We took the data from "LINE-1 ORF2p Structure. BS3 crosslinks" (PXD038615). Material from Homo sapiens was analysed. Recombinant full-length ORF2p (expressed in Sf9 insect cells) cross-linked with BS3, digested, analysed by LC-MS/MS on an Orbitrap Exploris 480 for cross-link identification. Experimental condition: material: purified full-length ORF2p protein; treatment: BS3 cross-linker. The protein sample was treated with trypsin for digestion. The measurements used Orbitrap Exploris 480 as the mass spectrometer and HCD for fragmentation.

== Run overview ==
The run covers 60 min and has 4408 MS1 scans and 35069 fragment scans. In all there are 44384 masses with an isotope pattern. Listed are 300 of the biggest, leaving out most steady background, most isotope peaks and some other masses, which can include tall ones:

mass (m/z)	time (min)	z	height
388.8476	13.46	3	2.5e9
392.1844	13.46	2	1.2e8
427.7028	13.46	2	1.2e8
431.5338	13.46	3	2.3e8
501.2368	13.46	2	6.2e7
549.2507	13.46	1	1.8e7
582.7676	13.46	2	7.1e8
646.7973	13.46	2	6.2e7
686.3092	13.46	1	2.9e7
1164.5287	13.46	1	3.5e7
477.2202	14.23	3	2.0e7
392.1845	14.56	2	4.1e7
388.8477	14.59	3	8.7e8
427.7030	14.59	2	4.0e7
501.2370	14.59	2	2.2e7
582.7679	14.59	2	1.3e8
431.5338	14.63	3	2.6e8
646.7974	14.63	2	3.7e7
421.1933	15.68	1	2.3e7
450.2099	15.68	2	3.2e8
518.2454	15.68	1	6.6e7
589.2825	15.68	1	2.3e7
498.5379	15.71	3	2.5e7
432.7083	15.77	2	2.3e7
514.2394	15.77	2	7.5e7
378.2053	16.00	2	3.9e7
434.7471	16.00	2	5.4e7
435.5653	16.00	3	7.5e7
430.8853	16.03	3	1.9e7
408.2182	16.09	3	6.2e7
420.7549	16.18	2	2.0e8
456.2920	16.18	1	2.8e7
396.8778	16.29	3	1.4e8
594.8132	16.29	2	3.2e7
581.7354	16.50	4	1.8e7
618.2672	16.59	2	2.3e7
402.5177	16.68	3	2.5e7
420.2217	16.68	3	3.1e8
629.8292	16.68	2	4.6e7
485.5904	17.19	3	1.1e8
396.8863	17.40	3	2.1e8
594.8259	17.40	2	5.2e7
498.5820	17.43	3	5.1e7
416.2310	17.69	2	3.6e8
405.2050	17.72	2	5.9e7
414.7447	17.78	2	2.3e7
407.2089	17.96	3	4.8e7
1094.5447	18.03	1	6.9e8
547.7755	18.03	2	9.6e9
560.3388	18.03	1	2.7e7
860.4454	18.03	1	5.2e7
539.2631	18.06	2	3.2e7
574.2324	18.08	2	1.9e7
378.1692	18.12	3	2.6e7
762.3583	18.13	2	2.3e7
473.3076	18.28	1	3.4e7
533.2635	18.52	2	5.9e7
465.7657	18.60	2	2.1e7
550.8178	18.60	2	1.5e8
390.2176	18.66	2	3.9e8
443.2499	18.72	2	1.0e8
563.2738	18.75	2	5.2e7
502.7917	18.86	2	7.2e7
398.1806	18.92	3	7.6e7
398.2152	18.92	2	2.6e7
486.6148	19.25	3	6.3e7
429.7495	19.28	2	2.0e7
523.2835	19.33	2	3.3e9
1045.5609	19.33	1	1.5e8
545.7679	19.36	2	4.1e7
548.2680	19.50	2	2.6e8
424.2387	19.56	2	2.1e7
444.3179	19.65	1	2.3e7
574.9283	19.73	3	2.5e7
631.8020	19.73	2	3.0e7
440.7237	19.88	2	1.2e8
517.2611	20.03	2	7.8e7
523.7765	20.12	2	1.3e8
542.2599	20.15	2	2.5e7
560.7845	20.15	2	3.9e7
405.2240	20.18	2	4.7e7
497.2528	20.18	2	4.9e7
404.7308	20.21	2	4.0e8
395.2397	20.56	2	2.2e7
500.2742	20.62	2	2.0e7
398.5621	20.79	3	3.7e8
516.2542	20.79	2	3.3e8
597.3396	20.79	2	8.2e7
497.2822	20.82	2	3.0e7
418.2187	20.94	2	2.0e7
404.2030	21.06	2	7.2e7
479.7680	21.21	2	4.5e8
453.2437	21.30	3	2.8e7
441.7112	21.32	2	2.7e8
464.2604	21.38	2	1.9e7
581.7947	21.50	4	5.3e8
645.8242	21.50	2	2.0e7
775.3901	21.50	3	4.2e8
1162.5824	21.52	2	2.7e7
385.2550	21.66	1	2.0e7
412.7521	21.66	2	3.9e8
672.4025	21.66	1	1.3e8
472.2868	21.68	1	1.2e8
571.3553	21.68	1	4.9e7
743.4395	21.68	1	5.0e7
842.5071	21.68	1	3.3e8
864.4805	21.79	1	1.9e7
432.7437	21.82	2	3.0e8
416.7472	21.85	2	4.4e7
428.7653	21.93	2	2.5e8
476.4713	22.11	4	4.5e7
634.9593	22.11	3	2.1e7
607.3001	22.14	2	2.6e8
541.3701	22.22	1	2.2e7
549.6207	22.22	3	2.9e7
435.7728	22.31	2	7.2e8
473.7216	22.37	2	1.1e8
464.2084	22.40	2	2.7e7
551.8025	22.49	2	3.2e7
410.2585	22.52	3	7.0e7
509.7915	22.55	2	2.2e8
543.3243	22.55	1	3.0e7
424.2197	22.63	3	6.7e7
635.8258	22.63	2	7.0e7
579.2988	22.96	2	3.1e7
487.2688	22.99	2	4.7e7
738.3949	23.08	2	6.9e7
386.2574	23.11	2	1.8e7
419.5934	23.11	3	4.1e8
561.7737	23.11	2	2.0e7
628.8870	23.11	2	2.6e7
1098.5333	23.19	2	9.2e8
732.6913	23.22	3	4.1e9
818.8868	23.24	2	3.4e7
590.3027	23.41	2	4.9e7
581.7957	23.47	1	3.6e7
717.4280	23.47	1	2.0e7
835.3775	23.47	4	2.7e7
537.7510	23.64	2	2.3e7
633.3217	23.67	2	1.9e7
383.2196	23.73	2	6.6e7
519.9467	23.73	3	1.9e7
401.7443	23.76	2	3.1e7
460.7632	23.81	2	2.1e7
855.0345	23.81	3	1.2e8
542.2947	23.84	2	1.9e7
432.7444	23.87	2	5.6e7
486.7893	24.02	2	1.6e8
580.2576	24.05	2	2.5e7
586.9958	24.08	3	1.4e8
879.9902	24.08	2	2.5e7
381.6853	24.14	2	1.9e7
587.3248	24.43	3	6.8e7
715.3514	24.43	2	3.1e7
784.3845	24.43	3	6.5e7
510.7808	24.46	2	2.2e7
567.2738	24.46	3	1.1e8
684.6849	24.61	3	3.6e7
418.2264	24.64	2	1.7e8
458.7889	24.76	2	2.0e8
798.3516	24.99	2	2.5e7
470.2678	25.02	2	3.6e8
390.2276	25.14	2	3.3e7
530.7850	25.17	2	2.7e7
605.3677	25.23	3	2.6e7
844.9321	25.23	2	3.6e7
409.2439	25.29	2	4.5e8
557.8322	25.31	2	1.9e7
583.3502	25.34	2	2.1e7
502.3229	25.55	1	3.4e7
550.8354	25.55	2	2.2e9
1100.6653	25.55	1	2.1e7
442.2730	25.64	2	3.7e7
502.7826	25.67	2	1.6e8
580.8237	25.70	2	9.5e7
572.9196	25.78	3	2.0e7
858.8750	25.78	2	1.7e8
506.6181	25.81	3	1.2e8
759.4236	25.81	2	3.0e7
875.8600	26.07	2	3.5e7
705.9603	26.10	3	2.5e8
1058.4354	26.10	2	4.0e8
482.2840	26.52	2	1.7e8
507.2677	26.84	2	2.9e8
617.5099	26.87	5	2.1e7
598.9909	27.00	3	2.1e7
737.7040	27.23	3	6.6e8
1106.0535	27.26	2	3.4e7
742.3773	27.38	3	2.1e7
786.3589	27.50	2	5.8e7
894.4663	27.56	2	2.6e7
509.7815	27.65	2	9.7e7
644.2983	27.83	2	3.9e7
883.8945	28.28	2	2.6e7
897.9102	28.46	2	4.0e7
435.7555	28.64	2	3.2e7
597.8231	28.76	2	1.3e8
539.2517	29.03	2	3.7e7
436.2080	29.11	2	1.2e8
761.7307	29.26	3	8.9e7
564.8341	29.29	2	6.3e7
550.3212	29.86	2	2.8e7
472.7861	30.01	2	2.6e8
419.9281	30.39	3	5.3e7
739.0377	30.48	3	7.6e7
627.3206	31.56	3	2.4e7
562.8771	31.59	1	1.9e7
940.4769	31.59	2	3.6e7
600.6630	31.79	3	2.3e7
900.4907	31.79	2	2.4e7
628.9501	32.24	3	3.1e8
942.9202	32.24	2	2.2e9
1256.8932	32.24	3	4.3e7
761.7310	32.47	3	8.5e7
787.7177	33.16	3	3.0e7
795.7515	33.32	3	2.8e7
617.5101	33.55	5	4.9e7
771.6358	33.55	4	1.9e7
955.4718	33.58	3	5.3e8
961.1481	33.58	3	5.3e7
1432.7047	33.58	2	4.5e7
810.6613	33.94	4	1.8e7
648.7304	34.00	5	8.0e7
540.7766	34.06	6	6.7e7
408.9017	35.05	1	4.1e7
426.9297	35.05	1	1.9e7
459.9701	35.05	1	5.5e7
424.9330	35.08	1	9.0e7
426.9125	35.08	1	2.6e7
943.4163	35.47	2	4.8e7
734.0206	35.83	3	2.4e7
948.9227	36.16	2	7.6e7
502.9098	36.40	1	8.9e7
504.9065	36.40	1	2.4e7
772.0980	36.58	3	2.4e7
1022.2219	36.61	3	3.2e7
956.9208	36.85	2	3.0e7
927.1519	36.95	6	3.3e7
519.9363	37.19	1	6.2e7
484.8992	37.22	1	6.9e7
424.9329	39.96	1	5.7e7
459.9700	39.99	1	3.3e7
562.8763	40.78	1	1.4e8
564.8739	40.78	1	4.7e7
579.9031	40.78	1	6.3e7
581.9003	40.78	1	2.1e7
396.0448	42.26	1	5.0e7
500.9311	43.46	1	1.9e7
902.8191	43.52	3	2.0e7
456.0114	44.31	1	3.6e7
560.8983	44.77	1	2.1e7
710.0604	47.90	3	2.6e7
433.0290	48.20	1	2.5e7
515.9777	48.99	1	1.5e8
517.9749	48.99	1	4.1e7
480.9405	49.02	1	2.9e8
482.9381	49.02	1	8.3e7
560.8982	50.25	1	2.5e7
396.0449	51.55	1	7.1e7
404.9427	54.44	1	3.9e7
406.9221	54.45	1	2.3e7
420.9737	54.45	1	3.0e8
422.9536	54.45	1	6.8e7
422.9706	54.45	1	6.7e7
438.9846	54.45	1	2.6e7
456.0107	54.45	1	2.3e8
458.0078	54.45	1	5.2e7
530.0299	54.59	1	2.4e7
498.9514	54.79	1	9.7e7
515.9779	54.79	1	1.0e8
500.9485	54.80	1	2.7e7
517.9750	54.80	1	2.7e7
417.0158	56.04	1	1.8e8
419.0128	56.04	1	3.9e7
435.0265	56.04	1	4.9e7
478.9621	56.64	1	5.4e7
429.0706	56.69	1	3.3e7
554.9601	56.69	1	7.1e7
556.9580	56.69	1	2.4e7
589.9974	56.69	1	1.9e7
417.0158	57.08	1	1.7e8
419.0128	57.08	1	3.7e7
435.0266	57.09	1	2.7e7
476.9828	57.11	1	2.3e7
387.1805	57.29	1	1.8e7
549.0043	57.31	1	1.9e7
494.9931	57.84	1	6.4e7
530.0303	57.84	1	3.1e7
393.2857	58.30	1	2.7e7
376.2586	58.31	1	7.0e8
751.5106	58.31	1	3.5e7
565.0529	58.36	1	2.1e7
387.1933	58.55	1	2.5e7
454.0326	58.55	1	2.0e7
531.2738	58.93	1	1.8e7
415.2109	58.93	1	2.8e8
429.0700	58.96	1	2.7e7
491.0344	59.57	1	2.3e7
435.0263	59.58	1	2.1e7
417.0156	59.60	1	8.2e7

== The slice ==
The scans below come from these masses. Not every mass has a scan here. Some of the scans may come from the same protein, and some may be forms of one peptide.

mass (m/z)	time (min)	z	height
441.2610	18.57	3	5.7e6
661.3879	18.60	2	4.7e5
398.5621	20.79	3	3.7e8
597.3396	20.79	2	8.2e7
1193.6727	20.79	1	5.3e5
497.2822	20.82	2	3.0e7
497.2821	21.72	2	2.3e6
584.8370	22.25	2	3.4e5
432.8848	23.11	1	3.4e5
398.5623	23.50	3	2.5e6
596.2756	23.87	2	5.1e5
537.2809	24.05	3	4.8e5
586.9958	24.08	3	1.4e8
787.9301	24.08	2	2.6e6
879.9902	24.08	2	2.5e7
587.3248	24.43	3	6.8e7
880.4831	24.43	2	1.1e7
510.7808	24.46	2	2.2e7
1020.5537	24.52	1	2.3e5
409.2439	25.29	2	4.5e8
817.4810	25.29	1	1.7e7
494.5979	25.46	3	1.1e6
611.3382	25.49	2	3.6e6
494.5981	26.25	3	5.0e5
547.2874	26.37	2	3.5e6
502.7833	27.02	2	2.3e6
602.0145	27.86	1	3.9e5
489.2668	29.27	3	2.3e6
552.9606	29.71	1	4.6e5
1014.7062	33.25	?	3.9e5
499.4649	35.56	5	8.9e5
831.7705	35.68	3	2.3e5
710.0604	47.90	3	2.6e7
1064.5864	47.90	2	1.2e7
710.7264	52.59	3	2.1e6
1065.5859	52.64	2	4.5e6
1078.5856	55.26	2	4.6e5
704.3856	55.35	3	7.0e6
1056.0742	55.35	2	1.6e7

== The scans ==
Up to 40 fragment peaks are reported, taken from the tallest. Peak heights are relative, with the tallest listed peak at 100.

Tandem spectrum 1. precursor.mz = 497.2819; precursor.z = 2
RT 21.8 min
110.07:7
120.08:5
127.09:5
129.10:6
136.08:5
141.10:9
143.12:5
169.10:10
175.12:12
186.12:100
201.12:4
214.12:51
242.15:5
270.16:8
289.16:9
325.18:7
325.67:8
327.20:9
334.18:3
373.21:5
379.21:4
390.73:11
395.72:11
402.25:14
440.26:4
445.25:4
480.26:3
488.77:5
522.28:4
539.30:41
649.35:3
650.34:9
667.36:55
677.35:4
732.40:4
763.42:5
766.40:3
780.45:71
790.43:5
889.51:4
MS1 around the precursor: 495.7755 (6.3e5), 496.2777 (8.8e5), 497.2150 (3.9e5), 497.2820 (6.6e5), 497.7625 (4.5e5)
Annotation:
110.07  immonium H
175.12  y1
186.12  a2
214.12  b2
242.15  internal-IQ
270.16  y4^2
289.16  y2
325.67  y5-17^2
327.20  b3
334.18  y5^2
379.21  internal-IQH
390.73  y6^2
402.25  y3
440.26  y7^2
488.77  precursor-17^2
522.28  y4-17
539.30  y4
650.34  y5-17
667.36  y5
763.42  y6-17
780.45  y6
Sequences that fit: {"NVIQHINR": "high"}
Source protein: LINE-1 retrotransposable element ORF2 protein (O00370)

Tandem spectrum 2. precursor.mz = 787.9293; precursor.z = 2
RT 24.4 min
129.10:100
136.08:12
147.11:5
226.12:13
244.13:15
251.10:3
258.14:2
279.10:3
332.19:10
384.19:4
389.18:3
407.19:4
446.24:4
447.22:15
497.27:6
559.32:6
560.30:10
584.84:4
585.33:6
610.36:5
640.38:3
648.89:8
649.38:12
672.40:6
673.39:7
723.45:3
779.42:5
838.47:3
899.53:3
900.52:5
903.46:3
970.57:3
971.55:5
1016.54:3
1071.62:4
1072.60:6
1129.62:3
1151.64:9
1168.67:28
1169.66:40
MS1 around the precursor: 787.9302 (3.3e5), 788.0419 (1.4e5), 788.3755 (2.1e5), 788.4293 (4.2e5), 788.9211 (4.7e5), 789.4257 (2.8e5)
Annotation:
129.10  y1-18
136.08  immonium Y
147.11  y1
251.10  a2
258.14  y2-17
279.10  b2
332.19  y3
384.19  internal-PTAN
389.18  b3-18
407.19  b3
446.24  y4
497.27  internal-PTANI
559.32  y5
584.84  y11^2
610.36  internal-PTANII
648.89  y12^2
672.40  y6
779.42  precursor-17^2
899.53  y8
903.46  b8
970.57  y9
1016.54  b9
1071.62  y10
1129.62  b10
1151.64  y11-17
1168.67  y11
Sequences that fit: {"YDKPTANIILNGQK": "high"}
Source protein: LINE-1 retrotransposable element ORF2 protein (O00370)

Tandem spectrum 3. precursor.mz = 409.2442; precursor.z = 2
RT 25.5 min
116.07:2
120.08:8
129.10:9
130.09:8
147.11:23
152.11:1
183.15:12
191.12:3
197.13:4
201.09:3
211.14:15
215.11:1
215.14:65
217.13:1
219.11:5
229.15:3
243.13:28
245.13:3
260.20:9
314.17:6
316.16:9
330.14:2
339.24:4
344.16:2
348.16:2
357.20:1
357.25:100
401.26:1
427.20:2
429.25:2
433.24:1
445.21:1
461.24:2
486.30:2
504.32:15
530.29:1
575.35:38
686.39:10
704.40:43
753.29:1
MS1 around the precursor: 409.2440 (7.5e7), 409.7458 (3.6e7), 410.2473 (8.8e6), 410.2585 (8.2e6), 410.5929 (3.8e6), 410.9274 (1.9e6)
Annotation:
120.08  immonium F
129.10  y1-18
130.09  y1-17
147.11  y1
183.15  internal-PL-28
191.12  internal-AF-28
201.09  internal-EA
211.14  internal-PL
215.14  a2
217.13  internal-FP-28
219.11  internal-AF
243.13  b2
245.13  internal-FP
260.20  y2
314.17  b3
316.16  internal-AFP
330.14  internal-EAF-18
339.24  y3-18
348.16  internal-EAF
357.25  y3
429.25  internal-AFPL
433.24  a4
461.24  b4
504.32  y4
575.35  y5
686.39  y6-18
704.40  y6
Sequences that fit: {"LEAFPLK": "high"}
Source protein: LINE-1 retrotransposable element ORF2 protein (O00370)

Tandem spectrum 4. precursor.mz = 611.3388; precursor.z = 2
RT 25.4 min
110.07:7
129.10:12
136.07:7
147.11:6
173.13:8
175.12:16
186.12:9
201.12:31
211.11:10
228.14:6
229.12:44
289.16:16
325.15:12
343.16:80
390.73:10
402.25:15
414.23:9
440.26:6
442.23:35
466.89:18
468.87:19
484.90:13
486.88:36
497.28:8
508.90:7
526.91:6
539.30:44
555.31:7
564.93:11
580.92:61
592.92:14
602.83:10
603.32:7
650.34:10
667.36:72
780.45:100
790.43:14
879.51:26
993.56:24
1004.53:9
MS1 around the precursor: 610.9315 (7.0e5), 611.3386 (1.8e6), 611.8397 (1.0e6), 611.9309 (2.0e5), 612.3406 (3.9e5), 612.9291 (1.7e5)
Against scan 1, this peptide measures about 228.11 Da heavier. Recurring here: that scan's y1, y2, y3, y4, y5, y6, y6^2 and y7^2. Moved by the same mass: scan 1's b2 to 442.23 (b4 here), b3 to 555.31 (b5 here).
Annotation:
110.07  immonium H
175.12  y1
201.12  a2
211.11  b2-18
228.14  internal-IN
229.12  b2
289.16  y2
325.15  b3-18
343.16  b3
390.73  y6^2
402.25  y3
414.23  a4
440.26  y7^2
442.23  b4
497.28  y8^2
539.30  y4
555.31  b5
650.34  y5-17
667.36  y5
780.45  y6
879.51  y7
993.56  y8
Sequences that fit: {"[+27.9949]-SINVIQHINR": "fairly high"}
Source protein: LINE-1 retrotransposable element ORF2 protein (O00370)

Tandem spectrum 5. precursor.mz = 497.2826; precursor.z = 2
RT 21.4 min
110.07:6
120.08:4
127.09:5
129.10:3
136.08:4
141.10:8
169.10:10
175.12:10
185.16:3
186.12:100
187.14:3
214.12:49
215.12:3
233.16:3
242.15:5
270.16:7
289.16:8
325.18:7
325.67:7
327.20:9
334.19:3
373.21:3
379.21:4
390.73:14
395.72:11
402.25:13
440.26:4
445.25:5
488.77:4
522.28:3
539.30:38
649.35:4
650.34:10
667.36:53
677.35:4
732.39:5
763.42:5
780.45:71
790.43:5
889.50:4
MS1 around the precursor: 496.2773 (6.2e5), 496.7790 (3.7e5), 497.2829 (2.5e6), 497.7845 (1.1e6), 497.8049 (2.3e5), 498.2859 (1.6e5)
Same precursor as scan 1 and at about the same time. Shared peaks include scan 1's y3, y4, y4^2, y5, y5^2, y6, y6^2 and y7^2.
Annotation:
110.07  immonium H
175.12  y1
186.12  a2
214.12  b2
242.15  internal-IQ
270.16  y4^2
289.16  y2
325.67  y5-17^2
327.20  b3
334.19  y5^2
379.21  internal-IQH
390.73  y6^2
402.25  y3
440.26  y7^2
488.77  precursor-17^2
522.28  y4-17
539.30  y4
650.34  y5-17
667.36  y5
763.42  y6-17
780.45  y6
Sequences that fit: {"NVIQHINR": "high"}
Source protein: LINE-1 retrotransposable element ORF2 protein (O00370)

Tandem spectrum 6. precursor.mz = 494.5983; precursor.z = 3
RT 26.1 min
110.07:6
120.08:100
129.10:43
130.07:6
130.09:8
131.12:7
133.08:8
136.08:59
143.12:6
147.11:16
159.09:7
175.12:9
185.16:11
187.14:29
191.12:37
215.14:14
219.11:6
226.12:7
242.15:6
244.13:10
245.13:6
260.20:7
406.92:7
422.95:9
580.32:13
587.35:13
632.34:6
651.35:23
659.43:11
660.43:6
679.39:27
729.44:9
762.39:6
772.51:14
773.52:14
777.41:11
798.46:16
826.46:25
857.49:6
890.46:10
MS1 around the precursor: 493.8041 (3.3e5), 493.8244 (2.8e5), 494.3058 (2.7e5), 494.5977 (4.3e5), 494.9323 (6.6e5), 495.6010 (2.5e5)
Annotation:
120.08  immonium F
129.10  y1-18
130.09  y1-17
147.11  y1
191.12  a2
219.11  b2
260.20  y2
587.35  y5-64
632.34  y10^2
651.35  y5
762.39  y6-17
Sequences that fit: {"AFDKIQQPFM[+15.9949]LK": "fairly high"}
Source protein: LINE-1 retrotransposable element ORF2 protein (O00370)

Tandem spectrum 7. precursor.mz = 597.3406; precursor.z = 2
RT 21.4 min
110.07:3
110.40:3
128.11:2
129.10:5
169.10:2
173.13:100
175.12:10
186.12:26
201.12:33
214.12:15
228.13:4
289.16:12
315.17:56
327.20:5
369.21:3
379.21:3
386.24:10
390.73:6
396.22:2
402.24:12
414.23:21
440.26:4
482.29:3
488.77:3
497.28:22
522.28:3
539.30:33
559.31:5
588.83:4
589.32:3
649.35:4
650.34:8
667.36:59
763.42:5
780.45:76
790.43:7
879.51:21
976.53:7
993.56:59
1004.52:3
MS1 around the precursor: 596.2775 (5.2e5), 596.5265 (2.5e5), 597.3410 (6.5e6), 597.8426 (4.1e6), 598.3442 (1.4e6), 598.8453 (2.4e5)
Compared with scan 4, the neutral mass is about 28.00 Da lighter. The peaks in common include scan 4's y4, y5, y6, y6^2, y7, y7^2, y8 and y8^2. Shifted by that mass: that scan's b2 to 201.12, b3 to 315.17, b4 to 414.23.
Annotation:
110.07  immonium H
173.13  a2
175.12  y1
186.12  internal-NV-28
201.12  b2
214.12  internal-NV
228.13  internal-IN
289.16  y2
315.17  b3
327.20  internal-INV
379.21  internal-IQH
386.24  a4
390.73  y6^2
396.22  b4-18
402.24  y3
414.23  b4
440.26  y7^2
488.77  y8-17^2
497.28  y8^2
522.28  y4-17
539.30  y4
588.83  precursor-17^2
650.34  y5-17
667.36  y5
763.42  y6-17
780.45  y6
879.51  y7
976.53  y8-17
993.56  y8
Sequences that fit: {"SINVIQHINR": "high"}
Source protein: LINE-1 retrotransposable element ORF2 protein (O00370)

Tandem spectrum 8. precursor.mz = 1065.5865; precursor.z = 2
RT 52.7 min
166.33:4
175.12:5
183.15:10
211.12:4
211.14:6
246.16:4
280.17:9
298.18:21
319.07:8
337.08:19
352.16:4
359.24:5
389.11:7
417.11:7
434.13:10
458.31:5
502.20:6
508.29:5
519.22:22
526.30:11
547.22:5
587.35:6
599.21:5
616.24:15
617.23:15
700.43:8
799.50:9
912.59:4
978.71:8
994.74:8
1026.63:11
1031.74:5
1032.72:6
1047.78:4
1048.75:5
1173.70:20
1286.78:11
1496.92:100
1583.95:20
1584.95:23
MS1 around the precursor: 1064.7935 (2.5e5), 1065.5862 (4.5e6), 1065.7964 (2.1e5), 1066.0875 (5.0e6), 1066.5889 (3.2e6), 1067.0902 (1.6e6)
Annotation:
175.12  y1
183.15  internal-PL-28
211.14  internal-PL
246.16  y2
280.17  internal-PLS-18
298.18  internal-PLS
319.07  b3-18
337.08  b3
359.24  y3
417.11  b4-17
434.13  b4
458.31  y4
519.22  a5
547.22  b5
587.35  y5
616.24  b6-18
617.23  b6-17
700.43  y6
799.50  y7
912.59  y8
1026.63  y9
1173.70  y10
1286.78  y11
1496.92  y13
1583.95  y14
1584.95  y14 iso1
Sequences that fit: {"QGC[+47.9847]PLSPLLFNIVLEVLAR": "fairly high"}
Source protein: LINE-1 retrotransposable element ORF2 protein (O00370)

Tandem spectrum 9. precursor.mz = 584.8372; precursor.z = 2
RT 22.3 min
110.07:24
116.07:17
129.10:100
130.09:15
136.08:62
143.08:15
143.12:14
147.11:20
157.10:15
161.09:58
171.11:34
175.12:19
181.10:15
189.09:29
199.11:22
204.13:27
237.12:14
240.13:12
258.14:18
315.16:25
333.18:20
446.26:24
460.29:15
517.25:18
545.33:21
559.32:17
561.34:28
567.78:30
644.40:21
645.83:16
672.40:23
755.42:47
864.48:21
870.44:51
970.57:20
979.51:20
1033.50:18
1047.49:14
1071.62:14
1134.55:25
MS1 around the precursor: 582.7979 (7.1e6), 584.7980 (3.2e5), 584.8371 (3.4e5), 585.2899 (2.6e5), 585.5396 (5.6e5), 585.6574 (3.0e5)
Against scan 2, the neutral mass is about 406.18 Da lighter. The peaks in common include that scan's y1, y5, y6, y9 and y10.
Annotation:
129.10  y1-18
130.09  y1-17
147.11  y1
171.11  a2
181.10  b2-18
199.11  b2
258.14  y2-17
315.16  y3-17
559.32  y5
672.40  y6
970.57  y9
1071.62  y10
Sequences that fit: {"PTANIILNGQK": "high"}
Source protein: LINE-1 retrotransposable element ORF2 protein (O00370)

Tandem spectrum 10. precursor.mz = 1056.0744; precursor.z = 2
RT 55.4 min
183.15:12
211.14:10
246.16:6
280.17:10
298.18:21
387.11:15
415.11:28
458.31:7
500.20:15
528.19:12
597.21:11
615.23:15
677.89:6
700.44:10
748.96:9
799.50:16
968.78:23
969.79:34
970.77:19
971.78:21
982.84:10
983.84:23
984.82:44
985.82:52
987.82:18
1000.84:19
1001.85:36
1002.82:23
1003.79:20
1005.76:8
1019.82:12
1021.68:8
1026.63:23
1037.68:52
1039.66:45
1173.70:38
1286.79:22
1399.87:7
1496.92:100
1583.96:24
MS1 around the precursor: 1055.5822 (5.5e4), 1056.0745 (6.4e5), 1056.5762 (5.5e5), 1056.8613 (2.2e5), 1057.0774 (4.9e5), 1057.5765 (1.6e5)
Compared with scan 8, this peptide measures about 19.02 Da lighter. Recurring here: that scan's y4, y6, y7, y9, y10, y11, y13 and y14. Shifted by that mass: that scan's b4 to 415.11, b5 to 528.19.
Annotation:
246.16  y2
280.17  internal-PLS-18
298.18  internal-PLS
387.11  a4
415.11  b4
458.31  y4
500.20  a5
528.19  b5
597.21  b6-18
615.23  b6
700.44  y6
748.96  y13^2
799.50  y7
1026.63  y9
1173.70  y10
1286.79  y11
1399.87  y12
1496.92  y13
1583.96  y14
Sequences that fit: {"[-17.0265]-QGC[+45.9877]PLSPLLFNIVLEVLAR": "high"}
Source protein: LINE-1 retrotransposable element ORF2 protein (O00370)

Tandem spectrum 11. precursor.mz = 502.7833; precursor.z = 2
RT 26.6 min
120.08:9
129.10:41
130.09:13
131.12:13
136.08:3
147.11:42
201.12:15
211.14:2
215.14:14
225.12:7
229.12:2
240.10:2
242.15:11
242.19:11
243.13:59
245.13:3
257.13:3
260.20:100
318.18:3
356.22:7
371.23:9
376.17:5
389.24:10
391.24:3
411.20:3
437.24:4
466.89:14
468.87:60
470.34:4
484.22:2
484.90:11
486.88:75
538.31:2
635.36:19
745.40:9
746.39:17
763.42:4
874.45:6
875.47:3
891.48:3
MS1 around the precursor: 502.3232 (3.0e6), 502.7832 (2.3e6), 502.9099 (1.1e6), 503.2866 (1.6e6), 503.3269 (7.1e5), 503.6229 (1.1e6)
Annotation:
120.08  immonium F
129.10  y1-18
130.09  y1-17
147.11  y1
225.12  b2-17
242.15  b2
242.19  y2-18
260.20  y2
318.18  y5^2
376.17  internal-PFM
391.24  y3
538.31  y4
635.36  y5
746.39  y6-17
763.42  y6
874.45  y7-17
891.48  y7
Sequences that fit: {"IQQPFMLK": "high"}
Source protein: LINE-1 retrotransposable element ORF2 protein (O00370)

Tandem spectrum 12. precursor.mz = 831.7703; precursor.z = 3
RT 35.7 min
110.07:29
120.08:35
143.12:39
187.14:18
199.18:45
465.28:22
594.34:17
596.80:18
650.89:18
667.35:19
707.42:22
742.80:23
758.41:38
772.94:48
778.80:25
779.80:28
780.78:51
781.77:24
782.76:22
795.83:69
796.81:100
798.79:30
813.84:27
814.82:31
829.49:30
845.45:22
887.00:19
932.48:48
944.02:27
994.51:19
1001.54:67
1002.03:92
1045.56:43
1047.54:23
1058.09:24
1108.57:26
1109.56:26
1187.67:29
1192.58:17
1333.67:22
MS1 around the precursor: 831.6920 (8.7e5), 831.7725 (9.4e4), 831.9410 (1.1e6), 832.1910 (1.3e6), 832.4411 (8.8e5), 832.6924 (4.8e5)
Annotation:
110.07  immonium H
120.08  immonium F
199.18  a2
667.35  y11^2
1047.54  b9
1333.67  y11
Sequences that fit: {"LIHHDQVGFIPGMQGWFNIRK": "low"}
Source protein: LINE-1 retrotransposable element ORF2 protein (O00370), if the peptide is right

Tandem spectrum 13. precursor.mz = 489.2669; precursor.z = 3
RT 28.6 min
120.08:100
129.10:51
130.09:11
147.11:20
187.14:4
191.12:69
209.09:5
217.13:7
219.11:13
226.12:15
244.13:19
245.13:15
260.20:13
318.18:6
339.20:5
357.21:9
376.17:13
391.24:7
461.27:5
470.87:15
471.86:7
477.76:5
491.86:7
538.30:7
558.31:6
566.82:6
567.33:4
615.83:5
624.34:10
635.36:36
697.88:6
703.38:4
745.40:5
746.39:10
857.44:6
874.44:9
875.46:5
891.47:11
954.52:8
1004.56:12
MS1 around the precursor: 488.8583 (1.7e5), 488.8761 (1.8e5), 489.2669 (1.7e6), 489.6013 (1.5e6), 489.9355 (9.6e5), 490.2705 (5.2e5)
Relative to scan 6, this peptide measures about 15.99 Da lighter. The peaks in common include that scan's b2, y1 and y2. Shifted by that mass, divided by the ion's charge: that scan's y5 to 635.36, y10^2 to 624.34.
Annotation:
120.08  immonium F
129.10  y1-18
130.09  y1-17
147.11  y1
191.12  a2
217.13  internal-PF-28
219.11  b2
226.12  internal-QP
244.13  internal-DK
245.13  internal-PF
260.20  y2
318.18  y5^2
357.21  internal-DKI
376.17  internal-PFM
538.30  y4
558.31  y9-17^2
566.82  y9^2
615.83  y10-17^2
624.34  y10^2
635.36  y5
697.88  y11^2
703.38  b6
746.39  y6-17
874.44  y7-17
891.47  y7
1004.56  y8
Sequences that fit: {"AFDKIQQPFMLK": "high"}
Source protein: LINE-1 retrotransposable element ORF2 protein (O00370)

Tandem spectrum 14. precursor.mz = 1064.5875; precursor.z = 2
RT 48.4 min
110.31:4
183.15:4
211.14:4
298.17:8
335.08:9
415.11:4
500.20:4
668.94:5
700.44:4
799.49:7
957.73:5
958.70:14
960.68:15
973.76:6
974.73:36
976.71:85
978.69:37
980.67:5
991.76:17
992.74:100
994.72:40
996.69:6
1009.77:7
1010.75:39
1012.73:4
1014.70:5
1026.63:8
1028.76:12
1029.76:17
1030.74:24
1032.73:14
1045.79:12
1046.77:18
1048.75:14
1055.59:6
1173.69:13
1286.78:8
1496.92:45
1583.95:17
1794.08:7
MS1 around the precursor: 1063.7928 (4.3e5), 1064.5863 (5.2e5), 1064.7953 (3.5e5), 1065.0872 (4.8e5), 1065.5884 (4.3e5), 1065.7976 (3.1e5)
Relative to scan 8, the neutral mass is about 2.00 Da lighter. Shared peaks include that scan's y6, y7, y9, y10, y11, y13 and y14. Shifted by that mass: scan 8's b3 to 335.08.
Annotation:
335.08  b3
415.11  b4-17
700.44  y6
799.49  y7
1026.63  y9
1055.59  precursor-18^2
1173.69  y10
1286.78  y11
1496.92  y13
1583.95  y14
1794.08  y16
Sequences that fit: {"QGC[+45.9877]PLSPLLFNIVLEVLAR": "fairly high"}
Source protein: LINE-1 retrotransposable element ORF2 protein (O00370)

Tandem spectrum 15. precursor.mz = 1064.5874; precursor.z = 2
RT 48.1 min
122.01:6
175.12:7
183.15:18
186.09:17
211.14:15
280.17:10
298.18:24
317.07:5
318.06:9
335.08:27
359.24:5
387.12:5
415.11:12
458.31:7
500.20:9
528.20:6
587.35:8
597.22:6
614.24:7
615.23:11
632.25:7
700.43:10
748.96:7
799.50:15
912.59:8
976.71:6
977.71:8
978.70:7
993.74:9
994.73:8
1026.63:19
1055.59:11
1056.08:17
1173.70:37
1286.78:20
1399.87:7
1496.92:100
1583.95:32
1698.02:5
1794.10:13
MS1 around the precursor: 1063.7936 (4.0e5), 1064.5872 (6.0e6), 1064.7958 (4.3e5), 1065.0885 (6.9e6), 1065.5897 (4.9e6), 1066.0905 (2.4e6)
The same precursor as scan 14 and at about the same time. Shared peaks include that scan's y6, y7, y9, y10, y11, y13, y14 and y16.
Annotation:
175.12  y1
183.15  internal-PL-28
186.09  b2
211.14  internal-PL
280.17  internal-PLS-18
298.18  internal-PLS
317.07  b3-18
318.06  b3-17
335.08  b3
359.24  y3
415.11  b4-17
458.31  y4
528.20  b5-17
587.35  y5
614.24  b6-18
615.23  b6-17
632.25  b6
700.43  y6
748.96  y13^2
799.50  y7
912.59  y8
1026.63  y9
1055.59  precursor-18^2
1056.08  precursor-17^2
1173.70  y10
1286.78  y11
1399.87  y12
1496.92  y13
1583.95  y14
1794.10  y16
Sequences that fit: {"QGC[+45.9877]PLSPLLFNIVLEVLAR": "high"}
Source protein: LINE-1 retrotransposable element ORF2 protein (O00370)

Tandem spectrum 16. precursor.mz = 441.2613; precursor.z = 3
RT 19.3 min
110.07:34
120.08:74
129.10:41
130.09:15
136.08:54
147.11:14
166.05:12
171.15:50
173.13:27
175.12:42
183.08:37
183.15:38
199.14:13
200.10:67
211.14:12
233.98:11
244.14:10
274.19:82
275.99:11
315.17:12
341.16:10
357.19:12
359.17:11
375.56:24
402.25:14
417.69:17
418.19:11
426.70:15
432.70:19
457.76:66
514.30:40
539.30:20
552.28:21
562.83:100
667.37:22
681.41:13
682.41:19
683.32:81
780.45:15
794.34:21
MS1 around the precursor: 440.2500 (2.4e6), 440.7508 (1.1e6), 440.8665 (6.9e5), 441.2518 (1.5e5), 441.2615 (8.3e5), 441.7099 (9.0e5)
Relative to scan 7, the neutral mass is about 128.10 Da heavier. Recurring here: that scan's y1, y3, y4, y5 and y6.
Annotation:
110.07  immonium H
175.12  y1
402.25  y3
539.30  y4
667.37  y5
780.45  y6
Sequences that fit: {"KSINVIQHINR": "fairly high"}
Source protein: LINE-1 retrotransposable element ORF2 protein (O00370)

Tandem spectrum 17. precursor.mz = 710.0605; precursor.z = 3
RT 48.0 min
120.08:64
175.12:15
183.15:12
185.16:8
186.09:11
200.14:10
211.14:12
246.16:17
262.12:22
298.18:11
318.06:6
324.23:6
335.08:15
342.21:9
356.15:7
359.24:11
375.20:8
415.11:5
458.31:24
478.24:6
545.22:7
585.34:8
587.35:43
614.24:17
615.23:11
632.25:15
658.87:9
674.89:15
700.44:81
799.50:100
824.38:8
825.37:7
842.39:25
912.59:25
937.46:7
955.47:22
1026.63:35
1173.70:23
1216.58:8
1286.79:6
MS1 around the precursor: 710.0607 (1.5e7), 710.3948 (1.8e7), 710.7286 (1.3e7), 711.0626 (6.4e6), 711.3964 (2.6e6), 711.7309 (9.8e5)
Same neutral mass as scan 15, at another charge and at about the same time. Recurring here: scan 15's y4, y5, y6, y7, y8, y9, y10 and y11.
Annotation:
120.08  immonium F
175.12  y1
183.15  internal-PL-28
186.09  b2
211.14  internal-PL
246.16  y2
262.12  internal-FN
298.18  internal-PLS
318.06  b3-17
324.23  internal-PLL
335.08  b3
342.21  y6-17^2
359.24  y3
375.20  internal-LFN
415.11  b4-17
458.31  y4
545.22  b5
585.34  internal-PLLFN
587.35  y5
614.24  b6-18
632.25  b6
700.44  y6
799.50  y7
824.38  b8-18
825.37  b8-17
842.39  b8
912.59  y8
937.46  b9-18
955.47  b9
1026.63  y9
1173.70  y10
1216.58  b11
1286.79  y11
Sequences that fit: {"QGC[+45.9877]PLSPLLFNIVLEVLAR": "high"}
Source protein: LINE-1 retrotransposable element ORF2 protein (O00370)

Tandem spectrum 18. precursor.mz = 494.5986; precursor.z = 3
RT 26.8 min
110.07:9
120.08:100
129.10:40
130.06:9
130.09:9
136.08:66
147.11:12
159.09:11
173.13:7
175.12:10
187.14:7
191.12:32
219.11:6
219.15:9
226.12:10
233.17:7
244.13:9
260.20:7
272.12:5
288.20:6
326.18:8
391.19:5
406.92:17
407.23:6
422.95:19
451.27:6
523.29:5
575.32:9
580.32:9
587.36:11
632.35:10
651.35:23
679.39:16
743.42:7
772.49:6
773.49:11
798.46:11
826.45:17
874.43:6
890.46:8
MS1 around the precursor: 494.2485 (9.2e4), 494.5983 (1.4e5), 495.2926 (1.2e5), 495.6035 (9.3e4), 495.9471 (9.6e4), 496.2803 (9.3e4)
The same precursor as scan 6. Recurring here: that scan's b2, y1, y2, y5 and y10^2.
Annotation:
120.08  immonium F
129.10  y1-18
130.09  y1-17
147.11  y1
191.12  a2
219.11  b2
260.20  y2
326.18  y5^2
407.23  y3
575.32  b5
587.36  y5-64
632.35  y10^2
651.35  y5
Sequences that fit: {"AFDKIQQPFM[+15.9949]LK": "high"}
Source protein: LINE-1 retrotransposable element ORF2 protein (O00370)

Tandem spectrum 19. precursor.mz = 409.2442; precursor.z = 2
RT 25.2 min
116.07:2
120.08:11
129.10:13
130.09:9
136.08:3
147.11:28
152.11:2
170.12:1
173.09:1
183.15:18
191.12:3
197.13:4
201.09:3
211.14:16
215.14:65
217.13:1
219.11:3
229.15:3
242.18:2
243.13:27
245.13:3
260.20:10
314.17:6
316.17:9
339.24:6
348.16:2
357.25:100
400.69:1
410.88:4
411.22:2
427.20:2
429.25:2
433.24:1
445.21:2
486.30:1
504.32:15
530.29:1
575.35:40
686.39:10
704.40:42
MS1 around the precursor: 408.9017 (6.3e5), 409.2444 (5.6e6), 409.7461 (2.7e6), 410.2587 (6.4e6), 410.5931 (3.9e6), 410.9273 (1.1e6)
Same precursor as scan 3 and at about the same time. Shared peaks include scan 3's b2, b3, y1, y2, y3, y4, y5 and y6.
Annotation:
120.08  immonium F
129.10  y1-18
130.09  y1-17
147.11  y1
173.09  internal-EA-28
183.15  internal-PL-28
191.12  internal-AF-28
201.09  internal-EA
211.14  internal-PL
215.14  a2
217.13  internal-FP-28
219.11  internal-AF
242.18  y2-18
243.13  b2
245.13  internal-FP
260.20  y2
314.17  b3
316.17  internal-AFP
339.24  y3-18
348.16  internal-EAF
357.25  y3
429.25  internal-AFPL
445.21  internal-EAFP
504.32  y4
575.35  y5
686.39  y6-18
704.40  y6
Sequences that fit: {"LEAFPLK": "high"}
Source protein: LINE-1 retrotransposable element ORF2 protein (O00370)

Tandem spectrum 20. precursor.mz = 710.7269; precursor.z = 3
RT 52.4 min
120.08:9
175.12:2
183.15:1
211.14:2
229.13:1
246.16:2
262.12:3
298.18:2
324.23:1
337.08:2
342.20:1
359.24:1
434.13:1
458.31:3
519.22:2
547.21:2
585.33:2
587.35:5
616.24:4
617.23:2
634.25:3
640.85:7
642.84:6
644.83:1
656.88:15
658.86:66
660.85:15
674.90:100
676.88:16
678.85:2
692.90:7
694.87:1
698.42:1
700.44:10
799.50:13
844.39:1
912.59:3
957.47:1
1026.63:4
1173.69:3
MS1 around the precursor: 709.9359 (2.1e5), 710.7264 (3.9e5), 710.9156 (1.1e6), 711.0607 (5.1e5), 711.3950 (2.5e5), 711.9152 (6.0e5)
Same neutral mass as scan 8, in a different charge state and at about the same time. The peaks in common include that scan's y3, y4, y5, y6, y7, y8, y9 and y10.
Annotation:
120.08  immonium F
175.12  y1
229.13  y2-17
246.16  y2
298.18  internal-PLS
324.23  internal-PLL
337.08  b3
342.20  y6-17^2
359.24  y3
434.13  b4
458.31  y4
519.22  a5
547.21  b5
587.35  y5
616.24  b6-18
617.23  b6-17
634.25  b6
698.42  internal-PLLFNI
700.44  y6
799.50  y7
844.39  b8
912.59  y8
957.47  b9
1026.63  y9
1173.69  y10
Sequences that fit: {"QGC[+47.9847]PLSPLLFNIVLEVLAR": "fairly high"}
Source protein: LINE-1 retrotransposable element ORF2 protein (O00370)

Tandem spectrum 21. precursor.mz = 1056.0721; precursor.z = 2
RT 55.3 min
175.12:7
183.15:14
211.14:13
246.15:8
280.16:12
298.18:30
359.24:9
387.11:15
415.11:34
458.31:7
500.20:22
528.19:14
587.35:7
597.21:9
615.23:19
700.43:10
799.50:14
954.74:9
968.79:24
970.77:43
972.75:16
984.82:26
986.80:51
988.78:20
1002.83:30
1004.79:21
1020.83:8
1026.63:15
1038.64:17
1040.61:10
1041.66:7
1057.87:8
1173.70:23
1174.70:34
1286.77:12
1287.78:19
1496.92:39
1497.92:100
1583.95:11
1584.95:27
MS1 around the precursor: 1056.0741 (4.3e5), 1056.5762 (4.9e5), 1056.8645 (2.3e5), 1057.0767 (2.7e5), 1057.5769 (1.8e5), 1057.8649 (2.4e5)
Same precursor as scan 10 and at about the same time. The peaks in common include that scan's y4, y6, y7, y9, y10, y11, y13 and y14.
Annotation:
175.12  y1
246.15  y2
280.16  internal-PLS-18
298.18  internal-PLS
359.24  y3
387.11  a4
415.11  b4
458.31  y4
500.20  a5
528.19  b5
587.35  y5
597.21  b6-18
615.23  b6
700.43  y6
799.50  y7
1026.63  y9
1173.70  y10
1174.70  y10 iso1
1286.77  y11
1496.92  y13
1583.95  y14
Sequences that fit: {"[-17.0265]-QGC[+45.9877]PLSPLLFNIVLEVLAR": "high"}
Source protein: LINE-1 retrotransposable element ORF2 protein (O00370)

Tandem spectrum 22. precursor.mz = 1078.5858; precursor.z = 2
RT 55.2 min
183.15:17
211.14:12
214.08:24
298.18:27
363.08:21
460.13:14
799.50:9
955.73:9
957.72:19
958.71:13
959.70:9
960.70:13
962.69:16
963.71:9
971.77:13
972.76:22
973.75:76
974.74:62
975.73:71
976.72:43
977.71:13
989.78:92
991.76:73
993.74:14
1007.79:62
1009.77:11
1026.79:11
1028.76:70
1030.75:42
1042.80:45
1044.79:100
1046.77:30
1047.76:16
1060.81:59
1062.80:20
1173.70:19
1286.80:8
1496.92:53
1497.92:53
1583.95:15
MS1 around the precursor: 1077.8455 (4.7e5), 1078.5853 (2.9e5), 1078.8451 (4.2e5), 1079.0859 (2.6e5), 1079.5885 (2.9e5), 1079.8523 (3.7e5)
Annotation:
214.08  b2
363.08  b3
460.13  b4
799.50  y7
1173.70  y10
1496.92  y13
1497.92  y13 iso1
1583.95  y14
Sequences that fit: {"[+27.9949]-QGC[+45.9877]PLSPLLFNIVLEVLAR": "low"}
Source protein: LINE-1 retrotransposable element ORF2 protein (O00370), if the peptide is right

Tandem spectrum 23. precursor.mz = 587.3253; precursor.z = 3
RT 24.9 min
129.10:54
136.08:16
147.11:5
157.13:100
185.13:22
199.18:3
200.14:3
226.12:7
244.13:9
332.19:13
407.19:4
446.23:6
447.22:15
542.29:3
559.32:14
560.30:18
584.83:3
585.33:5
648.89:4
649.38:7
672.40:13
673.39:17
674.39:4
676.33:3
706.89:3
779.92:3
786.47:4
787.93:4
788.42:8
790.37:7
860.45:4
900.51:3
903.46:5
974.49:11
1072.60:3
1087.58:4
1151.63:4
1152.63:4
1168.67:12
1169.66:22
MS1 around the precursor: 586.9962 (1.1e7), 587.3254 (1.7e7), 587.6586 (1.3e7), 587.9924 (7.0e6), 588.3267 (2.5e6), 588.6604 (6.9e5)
Annotation:
129.10  y1-18
136.08  immonium Y
147.11  y1
157.13  a2
185.13  b2
244.13  internal-DK
332.19  y3
407.19  internal-YDK
447.22  y4
560.30  y5
585.33  y11^2
649.38  y12^2
673.39  y6
706.89  y13^2
779.92  y14-17^2
786.47  y7
788.42  y14^2
860.45  b8
900.51  y8
974.49  b9
1072.60  y10
1087.58  b10
1151.63  y11-18
1152.63  y11-17
1169.66  y11
Sequences that fit: {"AIYDKPTANIILN[+0.9840]GQK": "fairly high"}
Source protein: LINE-1 retrotransposable element ORF2 protein (O00370)

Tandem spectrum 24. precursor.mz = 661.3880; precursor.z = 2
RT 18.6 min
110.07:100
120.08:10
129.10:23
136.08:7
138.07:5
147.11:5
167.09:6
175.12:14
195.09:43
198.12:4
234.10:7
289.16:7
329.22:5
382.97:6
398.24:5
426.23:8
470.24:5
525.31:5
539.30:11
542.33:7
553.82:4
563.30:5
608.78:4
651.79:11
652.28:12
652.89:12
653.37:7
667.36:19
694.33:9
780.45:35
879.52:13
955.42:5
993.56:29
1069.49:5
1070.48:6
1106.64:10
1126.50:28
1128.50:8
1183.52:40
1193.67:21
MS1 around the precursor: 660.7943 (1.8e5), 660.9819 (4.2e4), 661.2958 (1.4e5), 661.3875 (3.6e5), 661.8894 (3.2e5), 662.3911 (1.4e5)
Same neutral mass as scan 16, in a different charge state. Shared peaks include that scan's y1, y4, y5 and y6.
Annotation:
110.07  immonium H
175.12  y1
198.12  b2-18
289.16  y2
329.22  b3
426.23  b4-17
525.31  b5-17
539.30  y4
542.33  b5
553.82  y9^2
667.36  y5
780.45  y6
879.52  y7
993.56  y8
1106.64  y9
1193.67  y10
Sequences that fit: {"KSINVIQHINR": "high"}
Source protein: LINE-1 retrotransposable element ORF2 protein (O00370)

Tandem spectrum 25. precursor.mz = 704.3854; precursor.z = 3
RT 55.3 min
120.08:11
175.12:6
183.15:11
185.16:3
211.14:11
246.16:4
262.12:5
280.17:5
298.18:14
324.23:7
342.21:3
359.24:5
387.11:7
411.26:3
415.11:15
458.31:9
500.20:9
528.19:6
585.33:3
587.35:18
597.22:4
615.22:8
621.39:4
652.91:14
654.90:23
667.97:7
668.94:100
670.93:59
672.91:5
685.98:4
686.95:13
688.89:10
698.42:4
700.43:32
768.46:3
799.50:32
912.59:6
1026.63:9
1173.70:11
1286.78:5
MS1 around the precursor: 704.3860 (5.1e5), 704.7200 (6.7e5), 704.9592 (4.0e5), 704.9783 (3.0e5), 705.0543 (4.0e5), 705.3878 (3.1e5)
Same neutral mass as scan 10, in a different charge state and at about the same time. The peaks in common include that scan's b6, y2, y4, y6, y7, y9, y10 and y11.
Annotation:
120.08  immonium F
175.12  y1
246.16  y2
280.17  internal-PLS-18
298.18  internal-PLS
324.23  internal-PLL
342.21  y6-17^2
359.24  y3
387.11  a4
411.26  internal-LSPL
415.11  b4
458.31  y4
500.20  a5
528.19  b5
585.33  internal-PLLFN
587.35  y5
597.22  b6-18
615.22  b6
621.39  internal-PLSPLL
698.42  internal-PLLFNI
700.43  y6
799.50  y7
912.59  y8
1026.63  y9
1173.70  y10
1286.78  y11
Sequences that fit: {"[-17.0265]-QGC[+45.9877]PLSPLLFNIVLEVLAR": "high"}
Source protein: LINE-1 retrotransposable element ORF2 protein (O00370)

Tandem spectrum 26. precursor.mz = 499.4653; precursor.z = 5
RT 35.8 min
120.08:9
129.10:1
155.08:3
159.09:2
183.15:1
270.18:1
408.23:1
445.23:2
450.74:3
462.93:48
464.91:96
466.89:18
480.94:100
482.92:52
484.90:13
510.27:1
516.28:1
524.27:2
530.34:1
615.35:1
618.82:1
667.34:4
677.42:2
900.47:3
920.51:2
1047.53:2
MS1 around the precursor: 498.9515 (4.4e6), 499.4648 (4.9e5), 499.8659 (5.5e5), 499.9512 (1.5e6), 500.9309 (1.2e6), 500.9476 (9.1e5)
Annotation:
120.08  immonium F
129.10  y1-18
159.09  immonium W
445.23  y11^3
450.74  b8^2
482.92  y12^3
516.28  y8-17^2
524.27  b9^2
530.34  y4
618.82  y10^2
667.34  y11^2
677.42  y5
900.47  b8
920.51  y7
1047.53  b9
Sequences that fit: {"LIHHDQVGFIPGMQGWFNIRK": "fairly high"}
Source protein: LINE-1 retrotransposable element ORF2 protein (O00370)

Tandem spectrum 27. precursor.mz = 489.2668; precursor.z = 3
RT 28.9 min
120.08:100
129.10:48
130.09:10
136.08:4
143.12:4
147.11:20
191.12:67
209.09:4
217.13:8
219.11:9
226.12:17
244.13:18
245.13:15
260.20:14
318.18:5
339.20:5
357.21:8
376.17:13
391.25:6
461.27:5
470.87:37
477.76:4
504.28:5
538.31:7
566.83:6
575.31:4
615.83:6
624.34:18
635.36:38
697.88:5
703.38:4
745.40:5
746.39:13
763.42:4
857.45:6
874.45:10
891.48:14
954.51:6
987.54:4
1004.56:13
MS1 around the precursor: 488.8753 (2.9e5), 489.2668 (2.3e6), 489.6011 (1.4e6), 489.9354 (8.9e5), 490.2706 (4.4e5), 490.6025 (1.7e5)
Same precursor as scan 13 and at about the same time. Recurring here: scan 13's y4, y5, y5^2, y7, y8, y9^2, y10^2 and y11^2.
Annotation:
120.08  immonium F
129.10  y1-18
130.09  y1-17
147.11  y1
191.12  a2
217.13  internal-PF-28
219.11  b2
226.12  internal-QP
244.13  internal-DK
245.13  internal-PF
260.20  y2
318.18  y5^2
357.21  internal-DKI
376.17  internal-PFM
504.28  internal-FDKI
538.31  y4
566.83  y9^2
575.31  b5
615.83  y10-17^2
624.34  y10^2
635.36  y5
697.88  y11^2
703.38  b6
746.39  y6-17
763.42  y6
874.45  y7-17
891.48  y7
987.54  y8-17
1004.56  y8
Sequences that fit: {"AFDKIQQPFMLK": "high"}
Source protein: LINE-1 retrotransposable element ORF2 protein (O00370)

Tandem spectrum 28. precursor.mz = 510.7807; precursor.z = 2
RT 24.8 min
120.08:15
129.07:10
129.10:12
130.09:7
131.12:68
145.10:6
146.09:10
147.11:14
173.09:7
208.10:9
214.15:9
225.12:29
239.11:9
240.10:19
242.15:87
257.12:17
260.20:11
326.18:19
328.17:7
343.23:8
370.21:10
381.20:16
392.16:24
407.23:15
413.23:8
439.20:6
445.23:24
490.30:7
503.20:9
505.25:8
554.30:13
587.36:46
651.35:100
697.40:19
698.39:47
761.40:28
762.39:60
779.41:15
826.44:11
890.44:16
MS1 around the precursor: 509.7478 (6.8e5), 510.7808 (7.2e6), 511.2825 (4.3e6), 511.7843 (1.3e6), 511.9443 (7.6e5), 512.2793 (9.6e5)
Relative to scan 11, this peptide measures about 15.99 Da heavier. Shared peaks include that scan's b2, y1 and y2. Moved by the same mass, divided by the ion's charge: scan 11's y3 to 407.23, y4 to 554.30, y5 to 651.35, y5^2 to 326.18, y6 to 779.41.
Annotation:
120.08  immonium F
129.10  y1-18
130.09  y1-17
147.11  y1
214.15  a2
225.12  b2-17
242.15  b2
257.12  internal-QQ
260.20  y2
326.18  y5^2
343.23  y3-64
370.21  b3
392.16  internal-PFM[+15.9949]
407.23  y3
490.30  y4-64
505.25  internal-PFM[+15.9949]L
554.30  y4
587.36  y5-64
651.35  y5
762.39  y6-17
779.41  y6
890.44  y7-17
Sequences that fit: {"IQQPFM[+15.9949]LK": "high"}
Source protein: LINE-1 retrotransposable element ORF2 protein (O00370)

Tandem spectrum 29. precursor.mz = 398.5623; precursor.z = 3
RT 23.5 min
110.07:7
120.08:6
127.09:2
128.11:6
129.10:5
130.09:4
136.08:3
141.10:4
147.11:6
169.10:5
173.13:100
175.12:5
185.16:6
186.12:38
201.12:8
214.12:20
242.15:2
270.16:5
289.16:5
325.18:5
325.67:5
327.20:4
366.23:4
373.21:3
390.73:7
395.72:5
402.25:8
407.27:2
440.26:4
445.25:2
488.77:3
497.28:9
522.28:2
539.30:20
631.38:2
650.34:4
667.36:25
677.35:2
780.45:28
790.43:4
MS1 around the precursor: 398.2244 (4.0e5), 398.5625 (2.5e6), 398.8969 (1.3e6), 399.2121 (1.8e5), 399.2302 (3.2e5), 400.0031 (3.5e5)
Same neutral mass as scan 7, at another charge, but 2 min later. Shared peaks include scan 7's y2, y3, y4, y5, y6, y6^2, y7^2 and y8^2.
Annotation:
110.07  immonium H
173.13  a2
175.12  y1
186.12  internal-NV-28
201.12  b2
214.12  internal-NV
242.15  internal-IQ
270.16  y4^2
289.16  y2
325.67  y5-17^2
327.20  internal-INV
390.73  y6^2
402.25  y3
440.26  y7^2
488.77  y8-17^2
497.28  y8^2
522.28  y4-17
539.30  y4
650.34  y5-17
667.36  y5
780.45  y6
Sequences that fit: {"SINVIQHINR": "high"}
Source protein: LINE-1 retrotransposable element ORF2 protein (O00370)

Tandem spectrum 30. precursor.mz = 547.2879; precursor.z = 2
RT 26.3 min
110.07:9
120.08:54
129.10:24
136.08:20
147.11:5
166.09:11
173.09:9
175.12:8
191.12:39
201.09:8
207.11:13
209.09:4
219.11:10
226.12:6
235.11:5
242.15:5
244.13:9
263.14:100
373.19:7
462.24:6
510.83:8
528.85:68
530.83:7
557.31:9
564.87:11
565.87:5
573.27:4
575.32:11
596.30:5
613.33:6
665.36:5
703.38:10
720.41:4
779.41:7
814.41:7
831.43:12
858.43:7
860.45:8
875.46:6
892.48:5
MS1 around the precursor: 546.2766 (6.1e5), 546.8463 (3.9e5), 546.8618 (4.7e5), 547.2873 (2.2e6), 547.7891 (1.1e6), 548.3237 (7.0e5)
Compared with scan 27, the neutral mass is about 372.22 Da lighter. The peaks in common include that scan's b2, b5 and b6. Moved by the same mass: that scan's y4 to 166.09 (y1 here), y5 to 263.14 (y2 here).
Annotation:
120.08  immonium F
166.09  y1
191.12  a2
219.11  b2
226.12  internal-QP
242.15  internal-IQ
244.13  internal-DK
263.14  y2
373.19  y3-18
462.24  b4
557.31  b5-18
575.32  b5
703.38  b6
814.41  b7-17
831.43  b7
858.43  y7-17
875.46  y7
Sequences that fit: {"AFDKIQQPF": "high"}
Source protein: LINE-1 retrotransposable element ORF2 protein (O00370)

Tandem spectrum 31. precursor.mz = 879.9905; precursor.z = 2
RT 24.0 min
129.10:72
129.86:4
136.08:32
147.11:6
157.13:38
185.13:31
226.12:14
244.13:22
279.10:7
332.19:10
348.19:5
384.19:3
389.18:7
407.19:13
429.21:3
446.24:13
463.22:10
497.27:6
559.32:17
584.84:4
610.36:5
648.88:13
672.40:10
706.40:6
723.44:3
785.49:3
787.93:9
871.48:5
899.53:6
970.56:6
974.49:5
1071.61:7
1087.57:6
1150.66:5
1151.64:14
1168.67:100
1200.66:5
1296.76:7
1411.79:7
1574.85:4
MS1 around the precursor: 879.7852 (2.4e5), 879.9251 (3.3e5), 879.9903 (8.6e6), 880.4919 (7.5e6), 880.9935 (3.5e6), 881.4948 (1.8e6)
Relative to scan 23, this peptide measures about 0.99 Da lighter. Recurring here: that scan's b2, b9, b10, y1 and y3. Moved by the same mass: scan 23's y4 to 446.24, y5 to 559.32, y6 to 672.40, y7 to 785.49, y8 to 899.53.
Annotation:
129.10  y1-18
136.08  immonium Y
147.11  y1
157.13  a2
185.13  b2
244.13  internal-DK
279.10  internal-YD
332.19  y3
348.19  b3
384.19  internal-PTAN
407.19  internal-YDK
429.21  y4-17
446.24  y4
463.22  b4
497.27  internal-PTANI
559.32  y5
584.84  y11^2
610.36  internal-PTANII
648.88  y12^2
672.40  y6
706.40  y13^2
785.49  y7
787.93  y14^2
871.48  precursor-17^2
899.53  y8
970.56  y9
974.49  b9
1071.61  y10
1087.57  b10
1150.66  y11-18
1151.64  y11-17
1168.67  y11
1200.66  b11
1296.76  y12
1411.79  y13
1574.85  y14
Sequences that fit: {"AIYDKPTANIILNGQK": "high"}
Source protein: LINE-1 retrotransposable element ORF2 protein (O00370)

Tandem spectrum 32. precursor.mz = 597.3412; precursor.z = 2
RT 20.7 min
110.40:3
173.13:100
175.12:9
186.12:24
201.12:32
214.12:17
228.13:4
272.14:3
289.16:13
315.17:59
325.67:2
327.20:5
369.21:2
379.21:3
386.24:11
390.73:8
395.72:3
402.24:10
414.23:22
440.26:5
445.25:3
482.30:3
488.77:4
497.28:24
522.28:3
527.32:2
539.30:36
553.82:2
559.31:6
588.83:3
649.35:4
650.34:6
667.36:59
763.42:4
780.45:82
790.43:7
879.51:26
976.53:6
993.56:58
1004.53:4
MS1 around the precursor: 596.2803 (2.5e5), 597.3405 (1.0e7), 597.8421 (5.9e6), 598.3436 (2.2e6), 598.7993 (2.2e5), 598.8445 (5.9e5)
Same precursor as scan 7. The peaks in common include that scan's y4, y5, y6, y6^2, y7, y7^2, y8 and y8^2.
Annotation:
173.13  a2
175.12  y1
186.12  internal-NV-28
201.12  b2
214.12  internal-NV
228.13  internal-IN
272.14  y2-17
289.16  y2
315.17  b3
325.67  y5-17^2
327.20  internal-INV
379.21  internal-IQH
386.24  a4
390.73  y6^2
402.24  y3
414.23  b4
440.26  y7^2
488.77  y8-17^2
497.28  y8^2
522.28  y4-17
527.32  b5
539.30  y4
553.82  y9^2
588.83  precursor-17^2
650.34  y5-17
667.36  y5
763.42  y6-17
780.45  y6
879.51  y7
976.53  y8-17
993.56  y8
Sequences that fit: {"SINVIQHINR": "high"}
Source protein: LINE-1 retrotransposable element ORF2 protein (O00370)

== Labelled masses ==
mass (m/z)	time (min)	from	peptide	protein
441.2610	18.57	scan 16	KSINVIQHINR	LINE-1 retrotransposable element ORF2 protein (O00370)
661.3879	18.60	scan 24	KSINVIQHINR	LINE-1 retrotransposable element ORF2 protein (O00370)
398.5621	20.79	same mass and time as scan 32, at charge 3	SINVIQHINR	LINE-1 retrotransposable element ORF2 protein (O00370)
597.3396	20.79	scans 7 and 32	SINVIQHINR	LINE-1 retrotransposable element ORF2 protein (O00370)
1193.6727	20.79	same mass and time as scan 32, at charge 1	SINVIQHINR	LINE-1 retrotransposable element ORF2 protein (O00370)
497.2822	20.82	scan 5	NVIQHINR	LINE-1 retrotransposable element ORF2 protein (O00370)
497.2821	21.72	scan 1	NVIQHINR	LINE-1 retrotransposable element ORF2 protein (O00370)
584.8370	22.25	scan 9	PTANIILNGQK	LINE-1 retrotransposable element ORF2 protein (O00370)
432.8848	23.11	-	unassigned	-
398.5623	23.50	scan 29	SINVIQHINR	LINE-1 retrotransposable element ORF2 protein (O00370)
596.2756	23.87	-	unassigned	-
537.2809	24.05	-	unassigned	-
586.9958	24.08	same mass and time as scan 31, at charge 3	AIYDKPTANIILNGQK	LINE-1 retrotransposable element ORF2 protein (O00370)
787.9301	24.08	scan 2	YDKPTANIILNGQK	LINE-1 retrotransposable element ORF2 protein (O00370)
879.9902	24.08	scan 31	AIYDKPTANIILNGQK	LINE-1 retrotransposable element ORF2 protein (O00370)
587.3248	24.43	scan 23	AIYDKPTANIILN[+0.9840]GQK	LINE-1 retrotransposable element ORF2 protein (O00370)
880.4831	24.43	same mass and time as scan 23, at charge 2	AIYDKPTANIILN[+0.9840]GQK	LINE-1 retrotransposable element ORF2 protein (O00370)
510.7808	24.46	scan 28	IQQPFM[+15.9949]LK	LINE-1 retrotransposable element ORF2 protein (O00370)
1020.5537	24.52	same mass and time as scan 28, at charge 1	IQQPFM[+15.9949]LK	LINE-1 retrotransposable element ORF2 protein (O00370)
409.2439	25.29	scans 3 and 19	LEAFPLK	LINE-1 retrotransposable element ORF2 protein (O00370)
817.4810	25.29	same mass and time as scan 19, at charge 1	LEAFPLK	LINE-1 retrotransposable element ORF2 protein (O00370)
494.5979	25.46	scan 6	AFDKIQQPFM[+15.9949]LK	LINE-1 retrotransposable element ORF2 protein (O00370)
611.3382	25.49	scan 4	[+27.9949]-SINVIQHINR	LINE-1 retrotransposable element ORF2 protein (O00370)
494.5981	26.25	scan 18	AFDKIQQPFM[+15.9949]LK	LINE-1 retrotransposable element ORF2 protein (O00370)
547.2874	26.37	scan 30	AFDKIQQPF	LINE-1 retrotransposable element ORF2 protein (O00370)
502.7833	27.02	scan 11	IQQPFMLK	LINE-1 retrotransposable element ORF2 protein (O00370)
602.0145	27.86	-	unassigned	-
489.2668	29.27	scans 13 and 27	AFDKIQQPFMLK	LINE-1 retrotransposable element ORF2 protein (O00370)
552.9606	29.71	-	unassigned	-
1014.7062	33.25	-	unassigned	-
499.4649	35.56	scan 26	LIHHDQVGFIPGMQGWFNIRK	LINE-1 retrotransposable element ORF2 protein (O00370)
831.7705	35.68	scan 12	LIHHDQVGFIPGMQGWFNIRK (uncertain)	LINE-1 retrotransposable element ORF2 protein (O00370), if the peptide is right
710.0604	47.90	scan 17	QGC[+45.9877]PLSPLLFNIVLEVLAR	LINE-1 retrotransposable element ORF2 protein (O00370)
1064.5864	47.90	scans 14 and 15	QGC[+45.9877]PLSPLLFNIVLEVLAR	LINE-1 retrotransposable element ORF2 protein (O00370)
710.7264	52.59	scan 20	QGC[+47.9847]PLSPLLFNIVLEVLAR	LINE-1 retrotransposable element ORF2 protein (O00370)
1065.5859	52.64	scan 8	QGC[+47.9847]PLSPLLFNIVLEVLAR	LINE-1 retrotransposable element ORF2 protein (O00370)
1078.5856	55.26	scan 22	[+27.9949]-QGC[+45.9877]PLSPLLFNIVLEVLAR (only a guess)	LINE-1 retrotransposable element ORF2 protein (O00370), if the peptide is right
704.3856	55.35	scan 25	[-17.0265]-QGC[+45.9877]PLSPLLFNIVLEVLAR	LINE-1 retrotransposable element ORF2 protein (O00370)
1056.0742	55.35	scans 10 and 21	[-17.0265]-QGC[+45.9877]PLSPLLFNIVLEVLAR	LINE-1 retrotransposable element ORF2 protein (O00370)

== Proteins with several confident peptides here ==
- Scans 1, 2, 3, 4, 5, 6, 7, 8, 9, 10, 11, 13, 14, 15, 16, 17, 18, 19, 20, 21, 23, 24, 25, 26, 27, 28, 29, 30, 31 and 32: 12 peptides of LINE-1 retrotransposable element ORF2 protein (O00370). These scans cover residues 558-588, 604-615, 632-654 and 659-677 of its 1275 residues. Scans 12 and 22 may belong here too.